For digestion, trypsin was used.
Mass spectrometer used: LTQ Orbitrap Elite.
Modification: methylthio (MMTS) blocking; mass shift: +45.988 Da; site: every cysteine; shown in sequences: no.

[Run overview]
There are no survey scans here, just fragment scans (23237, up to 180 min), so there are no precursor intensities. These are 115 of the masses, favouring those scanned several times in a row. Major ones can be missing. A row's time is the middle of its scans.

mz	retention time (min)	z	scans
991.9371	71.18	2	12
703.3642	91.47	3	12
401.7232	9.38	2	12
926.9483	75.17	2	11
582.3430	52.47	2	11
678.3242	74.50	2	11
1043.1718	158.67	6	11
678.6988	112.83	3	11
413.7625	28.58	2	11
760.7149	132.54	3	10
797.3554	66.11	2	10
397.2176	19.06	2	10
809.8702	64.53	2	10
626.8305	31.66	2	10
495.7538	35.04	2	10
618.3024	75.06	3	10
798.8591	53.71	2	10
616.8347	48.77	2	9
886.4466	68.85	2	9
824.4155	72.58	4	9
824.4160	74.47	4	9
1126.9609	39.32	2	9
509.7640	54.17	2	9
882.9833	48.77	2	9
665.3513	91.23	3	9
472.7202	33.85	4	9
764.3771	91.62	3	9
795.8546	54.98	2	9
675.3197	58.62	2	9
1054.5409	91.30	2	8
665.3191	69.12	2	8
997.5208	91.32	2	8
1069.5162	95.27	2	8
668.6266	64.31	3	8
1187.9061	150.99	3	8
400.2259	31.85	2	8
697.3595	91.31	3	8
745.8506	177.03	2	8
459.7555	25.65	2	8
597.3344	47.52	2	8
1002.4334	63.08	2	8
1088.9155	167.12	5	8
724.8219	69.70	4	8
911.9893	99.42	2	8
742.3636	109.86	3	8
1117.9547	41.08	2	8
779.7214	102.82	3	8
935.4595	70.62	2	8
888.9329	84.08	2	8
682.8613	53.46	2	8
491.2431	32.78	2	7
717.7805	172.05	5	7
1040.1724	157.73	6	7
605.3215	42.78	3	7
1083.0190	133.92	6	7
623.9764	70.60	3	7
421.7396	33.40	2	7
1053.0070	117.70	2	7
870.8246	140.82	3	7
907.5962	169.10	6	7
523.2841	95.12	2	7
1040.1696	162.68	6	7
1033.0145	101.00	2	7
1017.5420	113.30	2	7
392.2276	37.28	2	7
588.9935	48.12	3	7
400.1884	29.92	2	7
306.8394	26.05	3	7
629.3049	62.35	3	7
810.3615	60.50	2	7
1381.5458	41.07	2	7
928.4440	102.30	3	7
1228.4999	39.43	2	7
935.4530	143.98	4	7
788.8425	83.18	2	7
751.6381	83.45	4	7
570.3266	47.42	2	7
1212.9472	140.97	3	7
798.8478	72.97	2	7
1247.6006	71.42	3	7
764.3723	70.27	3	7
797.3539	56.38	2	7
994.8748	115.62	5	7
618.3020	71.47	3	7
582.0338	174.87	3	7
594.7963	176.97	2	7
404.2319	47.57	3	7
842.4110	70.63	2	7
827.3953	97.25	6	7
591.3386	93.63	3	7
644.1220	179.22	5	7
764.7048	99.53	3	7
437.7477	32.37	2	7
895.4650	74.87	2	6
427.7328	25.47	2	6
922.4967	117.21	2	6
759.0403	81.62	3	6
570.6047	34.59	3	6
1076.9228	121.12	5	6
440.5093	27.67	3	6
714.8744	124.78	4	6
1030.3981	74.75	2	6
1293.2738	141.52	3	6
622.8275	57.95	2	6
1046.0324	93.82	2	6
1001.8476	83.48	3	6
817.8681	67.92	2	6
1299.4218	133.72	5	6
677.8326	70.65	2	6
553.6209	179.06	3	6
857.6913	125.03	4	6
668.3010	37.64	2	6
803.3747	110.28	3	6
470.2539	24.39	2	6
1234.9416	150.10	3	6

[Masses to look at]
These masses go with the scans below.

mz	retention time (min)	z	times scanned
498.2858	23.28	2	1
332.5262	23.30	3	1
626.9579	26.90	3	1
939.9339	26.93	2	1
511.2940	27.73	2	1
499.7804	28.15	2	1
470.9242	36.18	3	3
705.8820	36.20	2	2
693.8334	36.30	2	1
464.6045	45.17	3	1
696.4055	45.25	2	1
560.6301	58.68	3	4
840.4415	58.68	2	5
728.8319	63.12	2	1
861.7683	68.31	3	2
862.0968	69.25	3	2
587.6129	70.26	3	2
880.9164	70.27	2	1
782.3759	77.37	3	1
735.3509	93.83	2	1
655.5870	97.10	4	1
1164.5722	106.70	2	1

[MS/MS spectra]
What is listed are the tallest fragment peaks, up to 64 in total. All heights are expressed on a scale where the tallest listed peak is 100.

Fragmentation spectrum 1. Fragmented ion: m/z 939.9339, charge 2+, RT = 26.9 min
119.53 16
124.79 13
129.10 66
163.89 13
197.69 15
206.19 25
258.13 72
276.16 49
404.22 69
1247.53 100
Peak labels: 276.16 = y2+ | 404.22 = y3+ | 1247.53 = y10+ | 129.10 = y1-H2O+
Likeliest peptide: KFQEVNHDYNEAQEK [0.60]

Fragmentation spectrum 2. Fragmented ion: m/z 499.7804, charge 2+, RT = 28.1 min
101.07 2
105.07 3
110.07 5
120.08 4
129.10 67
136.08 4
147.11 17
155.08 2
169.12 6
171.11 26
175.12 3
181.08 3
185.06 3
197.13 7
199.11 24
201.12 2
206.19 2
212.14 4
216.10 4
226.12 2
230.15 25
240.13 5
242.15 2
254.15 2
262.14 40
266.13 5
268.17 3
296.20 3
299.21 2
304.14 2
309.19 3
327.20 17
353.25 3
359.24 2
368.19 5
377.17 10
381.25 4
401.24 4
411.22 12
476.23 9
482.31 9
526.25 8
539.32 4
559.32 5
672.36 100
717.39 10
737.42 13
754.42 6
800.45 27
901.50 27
Peak labels: 147.11 = y1+ | 262.14 = y2+ | 377.17 = y3+ | 476.23 = y4+ | 672.36 = y6+ | 800.45 = y7+ | 901.50 = y8+ | 199.11 = b2+ | 327.20 = b3+ | 737.42 = b7+ | 129.10 = y1-H2O+ | 309.19 = b3-H2O+ | 171.11 = a2+ | 299.21 = a3+ | 197.13 = internal PV | 212.14 = internal TK-H2O | 230.15 = internal TK | 296.20 = internal PVV | 411.22 = internal PVVD | 526.25 = internal PVVDD
Likeliest peptide: PTKPVVDDK [0.99]

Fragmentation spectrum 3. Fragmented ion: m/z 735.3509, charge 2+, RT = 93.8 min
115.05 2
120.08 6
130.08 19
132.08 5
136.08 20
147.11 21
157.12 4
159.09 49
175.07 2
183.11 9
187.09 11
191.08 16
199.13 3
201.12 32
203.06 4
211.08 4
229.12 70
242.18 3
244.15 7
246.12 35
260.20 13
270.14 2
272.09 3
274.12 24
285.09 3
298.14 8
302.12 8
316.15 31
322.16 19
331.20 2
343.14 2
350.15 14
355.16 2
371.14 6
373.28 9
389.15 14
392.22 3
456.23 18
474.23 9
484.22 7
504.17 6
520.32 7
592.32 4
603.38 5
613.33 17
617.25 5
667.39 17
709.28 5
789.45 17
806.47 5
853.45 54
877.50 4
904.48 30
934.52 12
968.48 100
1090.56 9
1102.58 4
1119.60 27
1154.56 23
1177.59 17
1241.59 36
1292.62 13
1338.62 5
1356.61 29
Peak labels: 147.11 = y1+ | 260.20 = y2+ | 373.28 = y3+ | 520.32 = y4+ | 667.39 = y5+ | 853.45 = y7+ | 968.48 = y8+ | 1154.56 = y9+ | 1241.59 = y10+ | 1356.61 = y11+ | 229.12 = b2+ | 316.15 = b3+ | 617.25 = b5+ | 242.18 = y2-H2O+ | 603.38 = y5-CH4SO+ | 789.45 = y7-CH4SO+ | 904.48 = y8-CH4SO+ | 1177.59 = y10-CH4SO+ | 1292.62 = y11-CH4SO+ | 298.14 = b3-H2O+ | 484.22 = b4-H2O+ | 201.12 = a2+ | 246.12 = internal SW-CO | 274.12 = internal SW | 302.12 = internal WD | 371.14 = internal DSW-H2O | 389.15 = internal DSW | 504.17 = internal DSWD | 120.08 = Imm-F | 159.09 = Imm-W
Likeliest peptide: IDSWDGEFM(ox)IIK [0.99]

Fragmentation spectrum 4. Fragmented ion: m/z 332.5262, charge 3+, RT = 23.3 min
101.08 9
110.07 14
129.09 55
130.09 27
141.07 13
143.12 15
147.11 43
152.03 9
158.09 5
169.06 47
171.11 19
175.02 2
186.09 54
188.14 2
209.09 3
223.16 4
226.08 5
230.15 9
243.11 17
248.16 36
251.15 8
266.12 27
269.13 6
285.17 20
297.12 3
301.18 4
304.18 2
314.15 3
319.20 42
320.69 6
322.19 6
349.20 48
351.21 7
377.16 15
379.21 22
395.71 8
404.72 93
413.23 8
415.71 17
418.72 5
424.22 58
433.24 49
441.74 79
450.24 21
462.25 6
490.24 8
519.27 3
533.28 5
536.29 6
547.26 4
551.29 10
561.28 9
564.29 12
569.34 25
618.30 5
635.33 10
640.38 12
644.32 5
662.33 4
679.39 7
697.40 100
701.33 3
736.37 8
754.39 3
Peak labels: 147.11 = y1+ | 319.20 = y3+ | 569.34 = y5+ | 285.17 = y5++ | 640.38 = y6+ | 320.69 = y6++ | 697.40 = y7+ | 413.23 = y8++ | 441.74 = y9++ | 171.11 = b2+ | 564.29 = b6+ | 130.09 = y1-NH3+ | 230.15 = y2-H2O+ | 679.39 = y7-H2O+ | 404.72 = y8-NH3++ | 547.26 = b6-NH3+ | 143.12 = a2+ | 536.29 = a6+ | 158.09 = internal GQ-CO | 186.09 = internal GQ | 223.16 = internal HI-CO | 243.11 = internal GQG | 251.15 = internal HI | 266.12 = internal GAH | 314.15 = internal GQGA | 322.19 = internal AHI | 379.21 = internal GAHI | 110.07 = Imm-H
Likeliest peptide: IGQGAHIATK [0.99]

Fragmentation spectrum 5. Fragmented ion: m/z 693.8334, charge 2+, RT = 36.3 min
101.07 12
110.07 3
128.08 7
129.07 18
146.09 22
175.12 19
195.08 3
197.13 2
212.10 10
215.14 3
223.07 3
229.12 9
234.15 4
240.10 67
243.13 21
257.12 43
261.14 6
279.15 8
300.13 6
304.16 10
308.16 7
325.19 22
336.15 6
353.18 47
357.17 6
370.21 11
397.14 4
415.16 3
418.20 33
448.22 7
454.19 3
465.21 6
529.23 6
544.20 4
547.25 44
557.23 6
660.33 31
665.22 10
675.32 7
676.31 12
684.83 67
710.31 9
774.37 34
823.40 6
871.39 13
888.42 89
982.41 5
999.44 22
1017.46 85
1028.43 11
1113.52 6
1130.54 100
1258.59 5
Peak labels: 175.12 = y1+ | 304.16 = y2+ | 418.20 = y3+ | 547.25 = y4+ | 660.33 = y5+ | 774.37 = y6+ | 888.42 = y7+ | 1017.46 = y8+ | 1130.54 = y9+ | 1258.59 = y10+ | 257.12 = b2+ | 370.21 = b3+ | 529.23 = y4-H2O+ | 871.39 = y7-NH3+ | 999.44 = y8-H2O+ | 1113.52 = y9-NH3+ | 240.10 = b2-NH3+ | 353.18 = b3-NH3+ | 710.31 = b6-NH3+ | 823.40 = b7-NH3+ | 101.07 = a1+ | 684.83 = parent-H2O++ | 215.14 = internal LE-CO | 243.13 = internal LE | 357.17 = internal LEN
Likeliest peptide: QQLENNLENER [0.99]

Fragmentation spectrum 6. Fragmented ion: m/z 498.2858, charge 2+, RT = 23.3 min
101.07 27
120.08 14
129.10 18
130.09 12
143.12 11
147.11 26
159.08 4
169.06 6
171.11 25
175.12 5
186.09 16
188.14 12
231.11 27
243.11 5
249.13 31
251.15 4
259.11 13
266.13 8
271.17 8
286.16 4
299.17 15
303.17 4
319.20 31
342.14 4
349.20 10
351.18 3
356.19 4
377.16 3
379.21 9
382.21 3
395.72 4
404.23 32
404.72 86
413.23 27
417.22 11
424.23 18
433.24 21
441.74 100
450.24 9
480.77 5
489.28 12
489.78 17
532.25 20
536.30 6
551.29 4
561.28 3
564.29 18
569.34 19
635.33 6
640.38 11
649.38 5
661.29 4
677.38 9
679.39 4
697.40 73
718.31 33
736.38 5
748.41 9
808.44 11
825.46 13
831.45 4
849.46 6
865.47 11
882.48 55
Same neutral mass as scan 4, in a different charge state and at about the same time. The peaks in common include scan 4's b6+, y1+, y3+, y5+, y6+, y7+, y8++ and y9++.
Peak labels: 147.11 = y1+ | 319.20 = y3+ | 569.34 = y5+ | 640.38 = y6+ | 697.40 = y7+ | 825.46 = y8+ | 413.23 = y8++ | 882.48 = y9+ | 441.74 = y9++ | 171.11 = b2+ | 299.17 = b3+ | 356.19 = b4+ | 564.29 = b6+ | 677.38 = b7+ | 748.41 = b8+ | 849.46 = b9+ | 130.09 = y1-NH3+ | 679.39 = y7-H2O+ | 808.44 = y8-NH3+ | 404.23 = y8-H2O++ | 404.72 = y8-NH3++ | 831.45 = b9-H2O+ | 143.12 = a2+ | 536.30 = a6+ | 649.38 = a7+ | 489.28 = parent-H2O++ | 489.78 = parent-NH3++ | 186.09 = internal GQ | 243.11 = internal GQG | 251.15 = internal HI | 266.13 = internal GAH | 379.21 = internal GAHI | 101.07 = Imm-Q
Likeliest peptide: IGQGAHIATK [0.99]

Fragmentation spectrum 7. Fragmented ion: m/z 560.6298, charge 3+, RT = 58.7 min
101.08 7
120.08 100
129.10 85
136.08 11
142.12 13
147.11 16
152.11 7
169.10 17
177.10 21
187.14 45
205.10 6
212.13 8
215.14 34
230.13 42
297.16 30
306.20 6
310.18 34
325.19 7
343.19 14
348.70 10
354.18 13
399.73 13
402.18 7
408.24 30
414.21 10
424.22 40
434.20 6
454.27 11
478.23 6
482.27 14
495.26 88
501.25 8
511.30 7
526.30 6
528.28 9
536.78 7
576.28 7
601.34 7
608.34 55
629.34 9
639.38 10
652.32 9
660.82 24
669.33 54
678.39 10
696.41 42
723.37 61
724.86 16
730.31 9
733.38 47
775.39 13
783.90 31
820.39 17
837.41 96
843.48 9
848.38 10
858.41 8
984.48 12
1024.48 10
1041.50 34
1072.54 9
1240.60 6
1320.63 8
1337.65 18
Peak labels: 147.11 = y1+ | 310.18 = y2+ | 424.22 = y3+ | 495.26 = y4+ | 608.34 = y5+ | 723.37 = y6+ | 837.41 = y7+ | 984.48 = y8+ | 1041.50 = y9+ | 1240.60 = y11+ | 1337.65 = y12+ | 669.33 = y12++ | 733.38 = y13++ | 783.90 = y14++ | 215.14 = b2+ | 639.38 = b6+ | 696.41 = b7+ | 843.48 = b8+ | 1072.54 = b10+ | 536.78 = b10++ | 129.10 = y1-H2O+ | 478.23 = y4-NH3+ | 820.39 = y7-NH3+ | 1024.48 = y9-NH3+ | 576.28 = y10-H2O++ | 1320.63 = y12-NH3+ | 660.82 = y12-NH3++ | 724.86 = y13-NH3++ | 775.39 = y14-NH3++ | 212.13 = b4-NH3++ | 678.39 = b7-H2O+ | 187.14 = a2+ | 177.10 = internal GF-CO | 205.10 = internal GF | 354.18 = internal PAQG | 501.25 = internal PAQGF | 120.08 = Imm-F | 136.08 = Imm-Y
Likeliest peptide: LTKPAQGFNDLANYK [0.99]

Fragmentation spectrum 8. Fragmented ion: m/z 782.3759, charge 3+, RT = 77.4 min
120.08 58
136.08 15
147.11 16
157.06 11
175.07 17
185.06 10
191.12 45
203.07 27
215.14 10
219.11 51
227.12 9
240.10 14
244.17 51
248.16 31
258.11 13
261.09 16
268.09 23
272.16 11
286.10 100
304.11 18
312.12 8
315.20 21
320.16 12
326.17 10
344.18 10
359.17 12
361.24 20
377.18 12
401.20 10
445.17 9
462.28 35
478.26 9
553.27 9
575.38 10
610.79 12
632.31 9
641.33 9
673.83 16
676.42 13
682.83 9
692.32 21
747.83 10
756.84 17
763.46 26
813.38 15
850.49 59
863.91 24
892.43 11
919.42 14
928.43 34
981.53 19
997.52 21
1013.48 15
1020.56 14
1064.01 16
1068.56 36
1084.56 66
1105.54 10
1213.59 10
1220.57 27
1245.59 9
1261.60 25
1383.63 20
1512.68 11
Peak labels: 147.11 = y1+ | 244.17 = y2+ | 315.20 = y3+ | 641.33 = y5+ | 892.43 = y7+ | 1105.54 = y9+ | 553.27 = y9++ | 1220.57 = y10+ | 610.79 = y10++ | 1383.63 = y11+ | 692.32 = y11++ | 1512.68 = y12+ | 756.84 = y12++ | 813.38 = y13++ | 863.91 = y14++ | 928.43 = y15++ | 1013.48 = y17++ | 1064.01 = y18++ | 219.11 = b2+ | 320.16 = b3+ | 377.18 = b4+ | 747.83 = y12-H2O++ | 919.42 = y15-H2O++ | 359.17 = b4-H2O+ | 191.12 = a2+ | 272.16 = internal TGI | 326.17 = internal IET-H2O | 344.18 = internal IET | 401.20 = internal TGIE | 120.08 = Imm-F | 136.08 = Imm-Y
Likeliest peptide: FATGIETLEYN(deam)NVNHYYAPK [0.99]

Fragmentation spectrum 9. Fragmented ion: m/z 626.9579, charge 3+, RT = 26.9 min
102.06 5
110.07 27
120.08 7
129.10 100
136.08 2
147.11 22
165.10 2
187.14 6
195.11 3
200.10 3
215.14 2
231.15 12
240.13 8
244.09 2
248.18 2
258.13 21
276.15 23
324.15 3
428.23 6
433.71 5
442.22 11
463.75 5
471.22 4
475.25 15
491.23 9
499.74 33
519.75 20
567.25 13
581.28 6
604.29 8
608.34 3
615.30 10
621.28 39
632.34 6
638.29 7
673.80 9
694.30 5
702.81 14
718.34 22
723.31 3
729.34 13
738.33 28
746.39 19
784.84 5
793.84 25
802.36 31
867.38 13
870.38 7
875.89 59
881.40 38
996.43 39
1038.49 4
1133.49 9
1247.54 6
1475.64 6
Peak labels: 147.11 = y1+ | 276.15 = y2+ | 475.25 = y4+ | 604.29 = y5+ | 718.34 = y6+ | 881.40 = y7+ | 996.43 = y8+ | 1133.49 = y9+ | 567.25 = y9++ | 1247.54 = y10+ | 673.80 = y11++ | 875.89 = y14++ | 632.34 = b5+ | 746.39 = b6+ | 442.22 = b7++ | 499.74 = b8++ | 638.29 = b10++ | 702.81 = b11++ | 738.33 = b12++ | 802.36 = b13++ | 129.10 = y1-H2O+ | 867.38 = y14-NH3++ | 258.13 = b4-H2O++ | 433.71 = b7-NH3++ | 491.23 = b8-NH3++ | 694.30 = b11-NH3++ | 793.84 = b13-NH3++ | 248.18 = a2+ | 621.28 = parent-NH3+++ | 200.10 = internal AQ | 244.09 = internal NE | 471.22 = internal QEVN | 110.07 = Imm-H | 120.08 = Imm-F | 136.08 = Imm-Y
Likeliest peptide: KFQEVNHDYNEAQEK [0.99]

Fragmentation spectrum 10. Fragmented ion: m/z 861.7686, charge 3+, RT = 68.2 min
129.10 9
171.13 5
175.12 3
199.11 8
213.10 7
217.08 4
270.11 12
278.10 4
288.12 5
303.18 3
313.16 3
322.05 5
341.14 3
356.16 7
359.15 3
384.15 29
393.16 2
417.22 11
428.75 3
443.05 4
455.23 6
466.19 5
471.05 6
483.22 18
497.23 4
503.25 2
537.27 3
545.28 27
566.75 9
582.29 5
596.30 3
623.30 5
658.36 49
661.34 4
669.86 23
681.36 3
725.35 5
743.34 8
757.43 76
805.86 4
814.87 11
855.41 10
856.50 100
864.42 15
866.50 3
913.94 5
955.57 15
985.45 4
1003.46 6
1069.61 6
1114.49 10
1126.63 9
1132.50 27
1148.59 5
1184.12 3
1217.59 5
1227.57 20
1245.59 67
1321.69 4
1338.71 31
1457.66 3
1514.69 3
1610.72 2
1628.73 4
Peak labels: 175.12 = y1+ | 303.18 = y2+ | 417.22 = y3+ | 545.28 = y4+ | 658.36 = y5+ | 757.43 = y6+ | 856.50 = y7+ | 428.75 = y7++ | 955.57 = y8+ | 1069.61 = y9+ | 1126.63 = y10+ | 1338.71 = y12+ | 669.86 = y12++ | 1148.59 = y20++ | 1184.12 = y21++ | 217.08 = b2+ | 288.12 = b3+ | 359.15 = b4+ | 743.34 = b7+ | 1003.46 = b9+ | 1132.50 = b10+ | 566.75 = b10++ | 1245.59 = b11+ | 623.30 = b11++ | 1457.66 = b13+ | 1514.69 = b14+ | 1628.73 = b15+ | 814.87 = b15++ | 913.94 = b17++ | 1321.69 = y12-NH3+ | 661.34 = y12-NH3++ | 270.11 = b3-H2O+ | 341.14 = b4-H2O+ | 985.45 = b9-H2O+ | 1114.49 = b10-H2O+ | 1227.57 = b11-H2O+ | 1610.72 = b15-H2O+ | 805.86 = b15-H2O++ | 1217.59 = a11+ | 384.15 = internal PDGN | 483.22 = internal PDGNV | 503.25 = internal PYEL | 582.29 = internal PDGNVV
Likeliest peptide: ESAANNRPYELPDGNVVVIQNQR [0.99]

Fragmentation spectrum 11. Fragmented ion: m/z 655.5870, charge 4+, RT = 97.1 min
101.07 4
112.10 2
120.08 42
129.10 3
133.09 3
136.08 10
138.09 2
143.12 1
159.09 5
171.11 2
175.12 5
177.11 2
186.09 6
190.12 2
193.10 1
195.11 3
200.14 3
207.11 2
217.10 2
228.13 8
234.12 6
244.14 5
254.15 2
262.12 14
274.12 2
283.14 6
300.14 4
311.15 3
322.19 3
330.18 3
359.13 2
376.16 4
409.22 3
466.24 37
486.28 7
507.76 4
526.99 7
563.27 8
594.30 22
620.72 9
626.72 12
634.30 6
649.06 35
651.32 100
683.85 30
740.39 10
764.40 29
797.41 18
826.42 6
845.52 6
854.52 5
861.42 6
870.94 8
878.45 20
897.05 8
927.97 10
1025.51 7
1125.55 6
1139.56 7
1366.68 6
Peak labels: 175.12 = y1+ | 322.19 = y2+ | 409.22 = y3+ | 466.24 = y4+ | 594.30 = y5+ | 651.32 = y6+ | 764.40 = y7+ | 878.45 = y8+ | 1025.51 = y9+ | 1139.56 = y10+ | 826.42 = b7+ | 1125.55 = b10+ | 563.27 = b10++ | 1366.68 = b13+ | 683.85 = b13++ | 740.39 = b14++ | 797.41 = b15++ | 870.94 = b16++ | 927.97 = b17++ | 634.30 = y6-NH3+ | 861.42 = y8-NH3+ | 143.12 = internal GL-CO | 171.11 = internal GL | 186.09 = internal QG | 200.14 = internal LN-CO | 228.13 = internal LN | 234.12 = internal NF-CO | 262.12 = internal NF | 376.16 = internal NFN | 101.07 = Imm-Q | 120.08 = Imm-F
Likeliest peptide: DKHFQGLNGQLGAINFNLGQGSFR at M+1 [0.99]

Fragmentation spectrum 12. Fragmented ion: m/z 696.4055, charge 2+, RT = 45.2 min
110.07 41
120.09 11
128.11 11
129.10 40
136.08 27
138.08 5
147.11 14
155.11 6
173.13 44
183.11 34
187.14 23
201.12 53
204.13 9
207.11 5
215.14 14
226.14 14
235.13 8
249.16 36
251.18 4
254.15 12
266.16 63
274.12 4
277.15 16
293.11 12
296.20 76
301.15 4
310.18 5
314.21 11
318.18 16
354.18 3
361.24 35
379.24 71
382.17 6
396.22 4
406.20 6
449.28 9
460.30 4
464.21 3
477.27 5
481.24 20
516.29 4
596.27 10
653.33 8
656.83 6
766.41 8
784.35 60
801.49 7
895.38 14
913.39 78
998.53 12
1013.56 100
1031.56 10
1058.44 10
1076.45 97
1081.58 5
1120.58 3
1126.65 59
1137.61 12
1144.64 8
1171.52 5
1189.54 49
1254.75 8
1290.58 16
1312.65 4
Peak labels: 147.11 = y1+ | 801.49 = y7+ | 1013.56 = y9+ | 1126.65 = y10+ | 1254.75 = y11+ | 266.16 = b2+ | 379.24 = b3+ | 1031.56 = b9+ | 516.29 = b9++ | 1144.64 = b10+ | 129.10 = y1-H2O+ | 361.24 = b3-H2O+ | 653.33 = internal PDNLNV | 110.07 = Imm-H
Likeliest peptide: HKIPDNLNVITK [0.99]
Probable co-eluting peptide: VTLYESTDYNGK/2 at m/z 695.33, with 201.12 = b2+ | 204.13 = y2+ | 314.21 = b3+ | 318.18 = y3+ | 477.27 = b4+ | 481.24 = y4+ | 784.35 = y7+ | 913.39 = y8+ | 1076.45 = y9+ | 1189.54 = y10+ | 1290.58 = y11+

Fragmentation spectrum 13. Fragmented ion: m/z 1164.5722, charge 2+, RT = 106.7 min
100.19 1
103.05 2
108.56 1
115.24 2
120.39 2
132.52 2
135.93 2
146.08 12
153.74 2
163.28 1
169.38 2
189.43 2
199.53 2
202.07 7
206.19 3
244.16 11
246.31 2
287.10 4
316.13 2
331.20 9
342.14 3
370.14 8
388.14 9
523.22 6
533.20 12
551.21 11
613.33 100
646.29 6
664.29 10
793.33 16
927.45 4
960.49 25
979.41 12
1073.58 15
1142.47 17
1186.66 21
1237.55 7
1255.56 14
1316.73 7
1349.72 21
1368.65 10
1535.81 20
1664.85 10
Peak labels: none
Likeliest peptide: unidentified

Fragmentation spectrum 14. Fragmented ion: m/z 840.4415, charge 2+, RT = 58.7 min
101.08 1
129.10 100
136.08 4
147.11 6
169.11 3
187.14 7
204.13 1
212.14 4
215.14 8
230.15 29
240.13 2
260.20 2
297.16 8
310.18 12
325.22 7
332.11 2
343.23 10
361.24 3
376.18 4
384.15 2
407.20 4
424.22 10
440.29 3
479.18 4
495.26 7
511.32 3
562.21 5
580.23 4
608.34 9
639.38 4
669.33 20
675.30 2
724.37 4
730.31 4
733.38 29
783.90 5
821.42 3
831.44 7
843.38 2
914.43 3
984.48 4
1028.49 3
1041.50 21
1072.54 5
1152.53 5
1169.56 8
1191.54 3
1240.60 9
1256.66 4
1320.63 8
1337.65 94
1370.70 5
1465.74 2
The same neutral mass as scan 7, in a different charge state and at about the same time. Recurring here: scan 7's y5+, y8+, y9+, y11+, y12+, y12++, y13++ and y14++.
Peak labels: 147.11 = y1+ | 310.18 = y2+ | 424.22 = y3+ | 495.26 = y4+ | 608.34 = y5+ | 984.48 = y8+ | 1041.50 = y9+ | 1169.56 = y10+ | 1240.60 = y11+ | 1337.65 = y12+ | 669.33 = y12++ | 1465.74 = y13+ | 733.38 = y13++ | 783.90 = y14++ | 215.14 = b2+ | 343.23 = b3+ | 440.29 = b4+ | 511.32 = b5+ | 639.38 = b6+ | 1072.54 = b10+ | 1256.66 = b12+ | 1370.70 = b13+ | 129.10 = y1-H2O+ | 407.20 = y3-NH3+ | 1152.53 = y10-NH3+ | 1320.63 = y12-NH3+ | 724.37 = y13-H2O++ | 325.22 = b3-H2O+ | 187.14 = a2+ | 831.44 = parent-H2O++ | 212.14 = internal TK-H2O | 230.15 = internal TK | 136.08 = Imm-Y
Likeliest peptide: LTKPAQGFNDLANYK [0.99]

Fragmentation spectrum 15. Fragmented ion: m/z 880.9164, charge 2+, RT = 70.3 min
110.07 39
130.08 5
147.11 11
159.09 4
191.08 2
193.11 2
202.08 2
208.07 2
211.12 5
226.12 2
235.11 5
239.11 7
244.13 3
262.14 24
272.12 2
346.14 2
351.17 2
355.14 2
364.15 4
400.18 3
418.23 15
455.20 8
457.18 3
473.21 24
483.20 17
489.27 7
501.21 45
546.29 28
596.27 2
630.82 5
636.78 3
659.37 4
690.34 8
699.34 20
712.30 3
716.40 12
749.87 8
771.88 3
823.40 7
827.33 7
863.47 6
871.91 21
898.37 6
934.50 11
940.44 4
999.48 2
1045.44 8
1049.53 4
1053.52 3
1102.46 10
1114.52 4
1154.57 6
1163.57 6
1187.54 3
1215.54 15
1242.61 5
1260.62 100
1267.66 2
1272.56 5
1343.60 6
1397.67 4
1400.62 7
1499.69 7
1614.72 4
Peak labels: 147.11 = y1+ | 262.14 = y2+ | 418.23 = y4+ | 489.27 = y5+ | 546.29 = y6+ | 659.37 = y7+ | 716.40 = y8+ | 863.47 = y9+ | 934.50 = y10+ | 1049.53 = y11+ | 1163.57 = y12+ | 1260.62 = y13+ | 630.82 = y13++ | 1397.67 = y14+ | 699.34 = y14++ | 749.87 = y15++ | 823.40 = y16++ | 364.15 = b3+ | 501.21 = b4+ | 712.30 = b6+ | 827.33 = b7+ | 898.37 = b8+ | 1045.44 = b9+ | 1102.46 = b10+ | 1215.54 = b11+ | 1272.56 = b12+ | 636.78 = b12++ | 1343.60 = b13+ | 1400.62 = b14+ | 1499.69 = b15+ | 1614.72 = b16+ | 244.13 = y2-H2O+ | 1242.61 = y13-H2O+ | 690.34 = y14-H2O++ | 346.14 = b3-H2O+ | 483.20 = b4-H2O+ | 473.21 = a4+ | 1187.54 = a11+ | 871.91 = parent-H2O++ | 211.12 = internal TH-CO | 239.11 = internal TH | 272.12 = internal GVD | 110.07 = Imm-H
Likeliest peptide: DFTHPNDAFGIGAGVDK [0.99]

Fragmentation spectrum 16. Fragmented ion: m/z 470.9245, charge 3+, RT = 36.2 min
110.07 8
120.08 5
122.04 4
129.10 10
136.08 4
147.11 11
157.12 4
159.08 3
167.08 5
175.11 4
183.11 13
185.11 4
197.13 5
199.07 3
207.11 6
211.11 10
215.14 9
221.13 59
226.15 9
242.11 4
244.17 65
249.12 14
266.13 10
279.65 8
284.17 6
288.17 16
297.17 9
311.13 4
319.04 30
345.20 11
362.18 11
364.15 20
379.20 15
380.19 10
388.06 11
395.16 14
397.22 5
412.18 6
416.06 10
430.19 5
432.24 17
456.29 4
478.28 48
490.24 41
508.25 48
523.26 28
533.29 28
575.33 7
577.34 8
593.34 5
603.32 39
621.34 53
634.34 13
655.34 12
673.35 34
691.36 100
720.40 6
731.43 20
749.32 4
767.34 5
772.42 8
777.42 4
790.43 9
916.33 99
Peak labels: 147.11 = y1+ | 244.17 = y2+ | 432.24 = y4+ | 533.29 = y5+ | 634.34 = y6+ | 691.36 = y7+ | 790.43 = y8+ | 380.19 = b3+ | 508.25 = b4+ | 621.34 = b5+ | 720.40 = b6+ | 777.42 = b7+ | 226.15 = y2-H2O+ | 673.35 = y7-H2O+ | 772.42 = y8-H2O+ | 362.18 = b3-H2O+ | 490.24 = b4-H2O+ | 603.32 = b5-H2O+ | 215.14 = a2+ | 593.34 = a5+ | 159.08 = internal GT | 478.28 = internal HQIV | 110.07 = Imm-H
Likeliest peptide: EIHQIVGTTSTPK [0.99]

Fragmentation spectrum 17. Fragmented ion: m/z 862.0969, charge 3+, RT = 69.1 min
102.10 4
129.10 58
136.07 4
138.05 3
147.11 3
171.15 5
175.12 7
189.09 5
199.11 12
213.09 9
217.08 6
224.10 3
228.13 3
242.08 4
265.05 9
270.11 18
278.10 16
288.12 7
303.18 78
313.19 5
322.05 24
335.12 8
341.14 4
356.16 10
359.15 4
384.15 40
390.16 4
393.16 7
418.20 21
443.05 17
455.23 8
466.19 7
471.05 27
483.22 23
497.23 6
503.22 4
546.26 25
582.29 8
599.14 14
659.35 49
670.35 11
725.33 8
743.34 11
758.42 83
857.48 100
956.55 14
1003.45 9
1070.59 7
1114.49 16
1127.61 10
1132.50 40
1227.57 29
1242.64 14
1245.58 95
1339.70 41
Compared with scan 10, the neutral mass is about 0.98 Da heavier. Shared peaks include scan 10's b2+, b3+, b4+, b7+, b10+, b11+, y1+ and y2+. Shifted by that mass: that scan's y3+ to 418.20, y4+ to 546.26, y5+ to 659.35, y6+ to 758.42, y7+ to 857.48.
Peak labels: 175.12 = y1+ | 303.18 = y2+ | 418.20 = y3+ | 546.26 = y4+ | 659.35 = y5+ | 758.42 = y6+ | 857.48 = y7+ | 956.55 = y8+ | 1070.59 = y9+ | 1127.61 = y10+ | 1242.64 = y11+ | 1339.70 = y12+ | 670.35 = y12++ | 217.08 = b2+ | 288.12 = b3+ | 359.15 = b4+ | 743.34 = b7+ | 1132.50 = b10+ | 1245.58 = b11+ | 270.11 = b3-H2O+ | 341.14 = b4-H2O+ | 725.33 = b7-H2O+ | 1114.49 = b10-H2O+ | 1227.57 = b11-H2O+ | 189.09 = a2+ | 213.09 = internal PD | 313.19 = internal NVV | 384.15 = internal PDGN | 390.16 = internal PYE | 483.22 = internal PDGNV | 582.29 = internal PDGNVV | 136.07 = Imm-Y
Likeliest peptide: ESAANNRPYELPDGNVVVIQN(deam)QR [0.95]

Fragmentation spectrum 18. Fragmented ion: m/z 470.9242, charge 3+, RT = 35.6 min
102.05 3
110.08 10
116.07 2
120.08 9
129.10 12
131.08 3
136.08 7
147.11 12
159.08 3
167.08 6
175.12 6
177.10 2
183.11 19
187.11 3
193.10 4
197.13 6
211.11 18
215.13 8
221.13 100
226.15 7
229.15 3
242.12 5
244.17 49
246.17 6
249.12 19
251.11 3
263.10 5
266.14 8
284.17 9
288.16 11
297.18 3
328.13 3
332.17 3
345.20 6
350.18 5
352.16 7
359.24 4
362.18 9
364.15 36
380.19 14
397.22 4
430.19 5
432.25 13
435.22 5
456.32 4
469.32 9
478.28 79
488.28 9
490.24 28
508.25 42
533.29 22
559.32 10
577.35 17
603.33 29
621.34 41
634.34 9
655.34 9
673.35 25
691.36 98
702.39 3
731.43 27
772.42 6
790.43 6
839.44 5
The same precursor as scan 16. Recurring here: scan 16's b5+, y1+, y2+, y4+, y5+, y6+, y7+ and y8+.
Peak labels: 147.11 = y1+ | 244.17 = y2+ | 432.25 = y4+ | 533.29 = y5+ | 634.34 = y6+ | 691.36 = y7+ | 790.43 = y8+ | 380.19 = b3+ | 508.25 = b4+ | 621.34 = b5+ | 226.15 = y2-H2O+ | 673.35 = y7-H2O+ | 772.42 = y8-H2O+ | 362.18 = b3-H2O+ | 490.24 = b4-H2O+ | 603.33 = b5-H2O+ | 702.39 = b6-H2O+ | 102.05 = a1+ | 131.08 = internal GT-CO | 159.08 = internal GT
Likeliest peptide: EIHQIVGTTSTPK [0.99]
Probable co-eluting peptide: TFDVPPHK/2 at m/z 470.75, with 249.12 = b2+ | 284.17 = y2+ | 364.15 = b3+ | 478.28 = y4+ | 577.35 = y5+ | 839.44 = y7+

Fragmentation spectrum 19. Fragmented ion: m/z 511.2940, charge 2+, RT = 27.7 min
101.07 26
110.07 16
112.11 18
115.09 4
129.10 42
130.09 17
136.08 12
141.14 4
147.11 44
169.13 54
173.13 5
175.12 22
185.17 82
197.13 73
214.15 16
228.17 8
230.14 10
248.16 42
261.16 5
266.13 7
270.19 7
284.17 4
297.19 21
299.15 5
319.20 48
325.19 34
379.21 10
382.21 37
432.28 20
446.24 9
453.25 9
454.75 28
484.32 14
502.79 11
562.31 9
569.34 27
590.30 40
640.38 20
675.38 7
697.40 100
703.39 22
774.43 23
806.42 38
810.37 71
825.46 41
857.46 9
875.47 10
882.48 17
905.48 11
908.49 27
Relative to scan 6, this peptide measures about 26.02 Da heavier. Recurring here: scan 6's y1+, y3+, y5+, y6+, y7+, y8+ and y9+. Moved by the same mass: scan 6's b2+ to 197.13, b3+ to 325.19, b4+ to 382.21, b6+ to 590.30, b7+ to 703.39.
Peak labels: 147.11 = y1+ | 319.20 = y3+ | 432.28 = y4+ | 569.34 = y5+ | 640.38 = y6+ | 697.40 = y7+ | 825.46 = y8+ | 882.48 = y9+ | 197.13 = b2+ | 325.19 = b3+ | 382.21 = b4+ | 453.25 = b5+ | 590.30 = b6+ | 703.39 = b7+ | 774.43 = b8+ | 875.47 = b9+ | 129.10 = y1-H2O+ | 130.09 = y1-NH3+ | 379.21 = b8-NH3++ | 857.46 = b9-H2O+ | 169.13 = a2+ | 297.19 = a3+ | 562.31 = a6+ | 502.79 = parent-NH3++ | 266.13 = internal GAH | 101.07 = Imm-Q | 110.07 = Imm-H
Likeliest peptide: (+26)-IGQGAHIATK [0.80]

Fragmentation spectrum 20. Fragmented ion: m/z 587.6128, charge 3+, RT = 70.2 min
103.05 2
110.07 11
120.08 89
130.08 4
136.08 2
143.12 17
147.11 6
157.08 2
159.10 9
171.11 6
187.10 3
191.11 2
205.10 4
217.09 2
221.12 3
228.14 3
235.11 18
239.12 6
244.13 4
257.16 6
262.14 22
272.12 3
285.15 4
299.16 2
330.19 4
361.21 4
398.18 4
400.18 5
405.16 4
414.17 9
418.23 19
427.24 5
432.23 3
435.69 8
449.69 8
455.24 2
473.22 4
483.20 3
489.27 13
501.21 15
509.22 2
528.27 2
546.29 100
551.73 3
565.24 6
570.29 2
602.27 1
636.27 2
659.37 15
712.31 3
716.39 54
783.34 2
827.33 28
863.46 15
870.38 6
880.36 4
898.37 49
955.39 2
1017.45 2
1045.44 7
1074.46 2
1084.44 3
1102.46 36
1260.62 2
Same neutral mass as scan 15, at another charge and at about the same time. Shared peaks include scan 15's y2+, y4+, y5+, y6+, y7+, y8+, y9+ and y13+.
Peak labels: 147.11 = y1+ | 262.14 = y2+ | 361.21 = y3+ | 418.23 = y4+ | 489.27 = y5+ | 546.29 = y6+ | 659.37 = y7+ | 330.19 = y7++ | 716.39 = y8+ | 863.46 = y9+ | 1260.62 = y13+ | 501.21 = b4+ | 712.31 = b6+ | 827.33 = b7+ | 414.17 = b7++ | 898.37 = b8+ | 449.69 = b8++ | 1045.44 = b9+ | 1102.46 = b10+ | 551.73 = b10++ | 483.20 = b4-H2O+ | 405.16 = b7-H2O++ | 880.36 = b8-H2O+ | 1084.44 = b10-H2O+ | 235.11 = a2+ | 473.22 = a4+ | 870.38 = a8+ | 1017.45 = a9+ | 1074.46 = a10+ | 205.10 = internal FG | 228.14 = internal GIG | 272.12 = internal GVD | 285.15 = internal GAGV | 110.07 = Imm-H | 120.08 = Imm-F
Likeliest peptide: DFTHPNDAFGIGAGVDK [0.99]

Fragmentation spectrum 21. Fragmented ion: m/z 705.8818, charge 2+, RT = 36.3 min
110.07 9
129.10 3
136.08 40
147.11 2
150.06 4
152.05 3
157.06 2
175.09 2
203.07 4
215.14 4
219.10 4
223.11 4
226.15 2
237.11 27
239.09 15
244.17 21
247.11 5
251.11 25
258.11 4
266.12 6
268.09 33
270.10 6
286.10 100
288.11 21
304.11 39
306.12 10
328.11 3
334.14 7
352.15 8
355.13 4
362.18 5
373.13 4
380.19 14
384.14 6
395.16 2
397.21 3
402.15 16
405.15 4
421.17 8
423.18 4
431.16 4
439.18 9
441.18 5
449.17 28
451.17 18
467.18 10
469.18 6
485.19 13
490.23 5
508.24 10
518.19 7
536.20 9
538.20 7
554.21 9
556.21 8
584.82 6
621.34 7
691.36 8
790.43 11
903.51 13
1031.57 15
Same neutral mass as scan 18, in a different charge state. The peaks in common include that scan's b3+, b5+, y1+, y2+, y7+ and y8+.
Peak labels: 147.11 = y1+ | 244.17 = y2+ | 691.36 = y7+ | 790.43 = y8+ | 903.51 = y9+ | 1031.57 = y10+ | 584.82 = y11++ | 380.19 = b3+ | 621.34 = b5+ | 129.10 = y1-H2O+ | 226.15 = y2-H2O+ | 362.18 = b3-H2O+ | 215.14 = a2+ | 110.07 = Imm-H
Likeliest peptide: EIHQIVGTTSTPK [0.99]

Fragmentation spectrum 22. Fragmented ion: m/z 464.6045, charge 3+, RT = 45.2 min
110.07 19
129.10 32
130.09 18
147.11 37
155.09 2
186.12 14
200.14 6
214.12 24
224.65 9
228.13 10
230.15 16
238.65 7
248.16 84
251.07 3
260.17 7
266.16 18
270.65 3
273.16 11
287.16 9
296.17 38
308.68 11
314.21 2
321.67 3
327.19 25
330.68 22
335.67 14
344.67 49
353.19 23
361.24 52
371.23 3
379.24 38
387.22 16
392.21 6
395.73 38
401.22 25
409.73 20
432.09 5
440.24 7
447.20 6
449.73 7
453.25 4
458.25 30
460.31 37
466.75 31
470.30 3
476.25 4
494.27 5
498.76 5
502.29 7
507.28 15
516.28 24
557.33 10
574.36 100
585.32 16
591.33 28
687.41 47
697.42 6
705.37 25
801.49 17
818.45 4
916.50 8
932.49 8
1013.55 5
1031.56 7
Same neutral mass as scan 12, at another charge and at about the same time. The peaks in common include scan 12's b2+, b3+, b9+, b9++, y1+, y7+ and y9+.
Peak labels: 147.11 = y1+ | 248.16 = y2+ | 361.24 = y3+ | 460.31 = y4+ | 574.36 = y5+ | 801.49 = y7+ | 916.50 = y8+ | 1013.55 = y9+ | 266.16 = b2+ | 379.24 = b3+ | 238.65 = b4++ | 591.33 = b5+ | 296.17 = b5++ | 705.37 = b6+ | 353.19 = b6++ | 818.45 = b7+ | 409.73 = b7++ | 932.49 = b8+ | 466.75 = b8++ | 1031.56 = b9+ | 516.28 = b9++ | 129.10 = y1-H2O+ | 130.09 = y1-NH3+ | 230.15 = y2-H2O+ | 557.33 = y5-NH3+ | 287.16 = b5-H2O++ | 344.67 = b6-NH3++ | 401.22 = b7-NH3++ | 186.12 = internal NV-CO | 200.14 = internal NL-CO | 214.12 = internal NV | 228.13 = internal NL | 314.21 = internal VIT | 110.07 = Imm-H
Likeliest peptide: HKIPDNLNVITK [0.99]

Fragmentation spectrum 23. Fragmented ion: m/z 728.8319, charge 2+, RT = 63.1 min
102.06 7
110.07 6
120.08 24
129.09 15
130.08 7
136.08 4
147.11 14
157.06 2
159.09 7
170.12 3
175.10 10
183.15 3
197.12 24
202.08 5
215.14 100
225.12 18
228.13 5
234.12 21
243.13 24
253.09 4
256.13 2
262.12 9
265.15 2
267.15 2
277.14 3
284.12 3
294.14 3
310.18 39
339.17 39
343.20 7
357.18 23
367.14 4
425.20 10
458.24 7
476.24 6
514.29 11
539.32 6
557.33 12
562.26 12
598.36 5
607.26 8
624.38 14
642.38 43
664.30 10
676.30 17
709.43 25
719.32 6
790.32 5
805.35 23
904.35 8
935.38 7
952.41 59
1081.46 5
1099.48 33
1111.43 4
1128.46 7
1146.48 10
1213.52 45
Peak labels: 147.11 = y1+ | 310.18 = y2+ | 425.20 = y3+ | 562.26 = y4+ | 676.30 = y5+ | 805.35 = y6+ | 952.41 = y7+ | 1099.48 = y8+ | 1213.52 = y9+ | 607.26 = y9++ | 243.13 = b2+ | 357.18 = b3+ | 1146.48 = b9+ | 935.38 = y7-NH3+ | 1081.46 = y8-H2O+ | 225.12 = b2-H2O+ | 339.17 = b3-H2O+ | 1128.46 = b9-H2O+ | 102.06 = a1+ | 215.14 = a2+ | 719.32 = parent-H2O++ | 228.13 = internal IN | 234.12 = internal NF-CO | 253.09 = internal HD | 262.12 = internal NF | 367.14 = internal NHD | 110.07 = Imm-H | 120.08 = Imm-F | 136.08 = Imm-Y
Likeliest peptide: EINFFENHDYK at M+1 [0.99]

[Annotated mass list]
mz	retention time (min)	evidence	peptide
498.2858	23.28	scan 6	IGQGAHIATK
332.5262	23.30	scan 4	IGQGAHIATK
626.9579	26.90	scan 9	KFQEVNHDYNEAQEK
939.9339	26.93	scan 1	KFQEVNHDYNEAQEK (uncertain)
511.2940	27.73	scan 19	(+26)-IGQGAHIATK (uncertain)
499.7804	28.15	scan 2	PTKPVVDDK
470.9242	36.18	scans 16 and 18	EIHQIVGTTSTPK
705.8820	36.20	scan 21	EIHQIVGTTSTPK
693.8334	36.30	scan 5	QQLENNLENER
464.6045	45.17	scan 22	HKIPDNLNVITK
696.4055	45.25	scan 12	HKIPDNLNVITK
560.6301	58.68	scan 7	LTKPAQGFNDLANYK
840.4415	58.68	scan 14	LTKPAQGFNDLANYK
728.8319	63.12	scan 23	EINFFENHDYK at M+1
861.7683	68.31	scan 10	ESAANNRPYELPDGNVVVIQNQR
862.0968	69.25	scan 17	ESAANNRPYELPDGNVVVIQN(deam)QR
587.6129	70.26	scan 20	DFTHPNDAFGIGAGVDK
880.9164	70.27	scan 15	DFTHPNDAFGIGAGVDK
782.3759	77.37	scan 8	FATGIETLEYN(deam)NVNHYYAPK
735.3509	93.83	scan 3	IDSWDGEFM(ox)IIK
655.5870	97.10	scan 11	DKHFQGLNGQLGAINFNLGQGSFR at M+1
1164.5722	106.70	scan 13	not assigned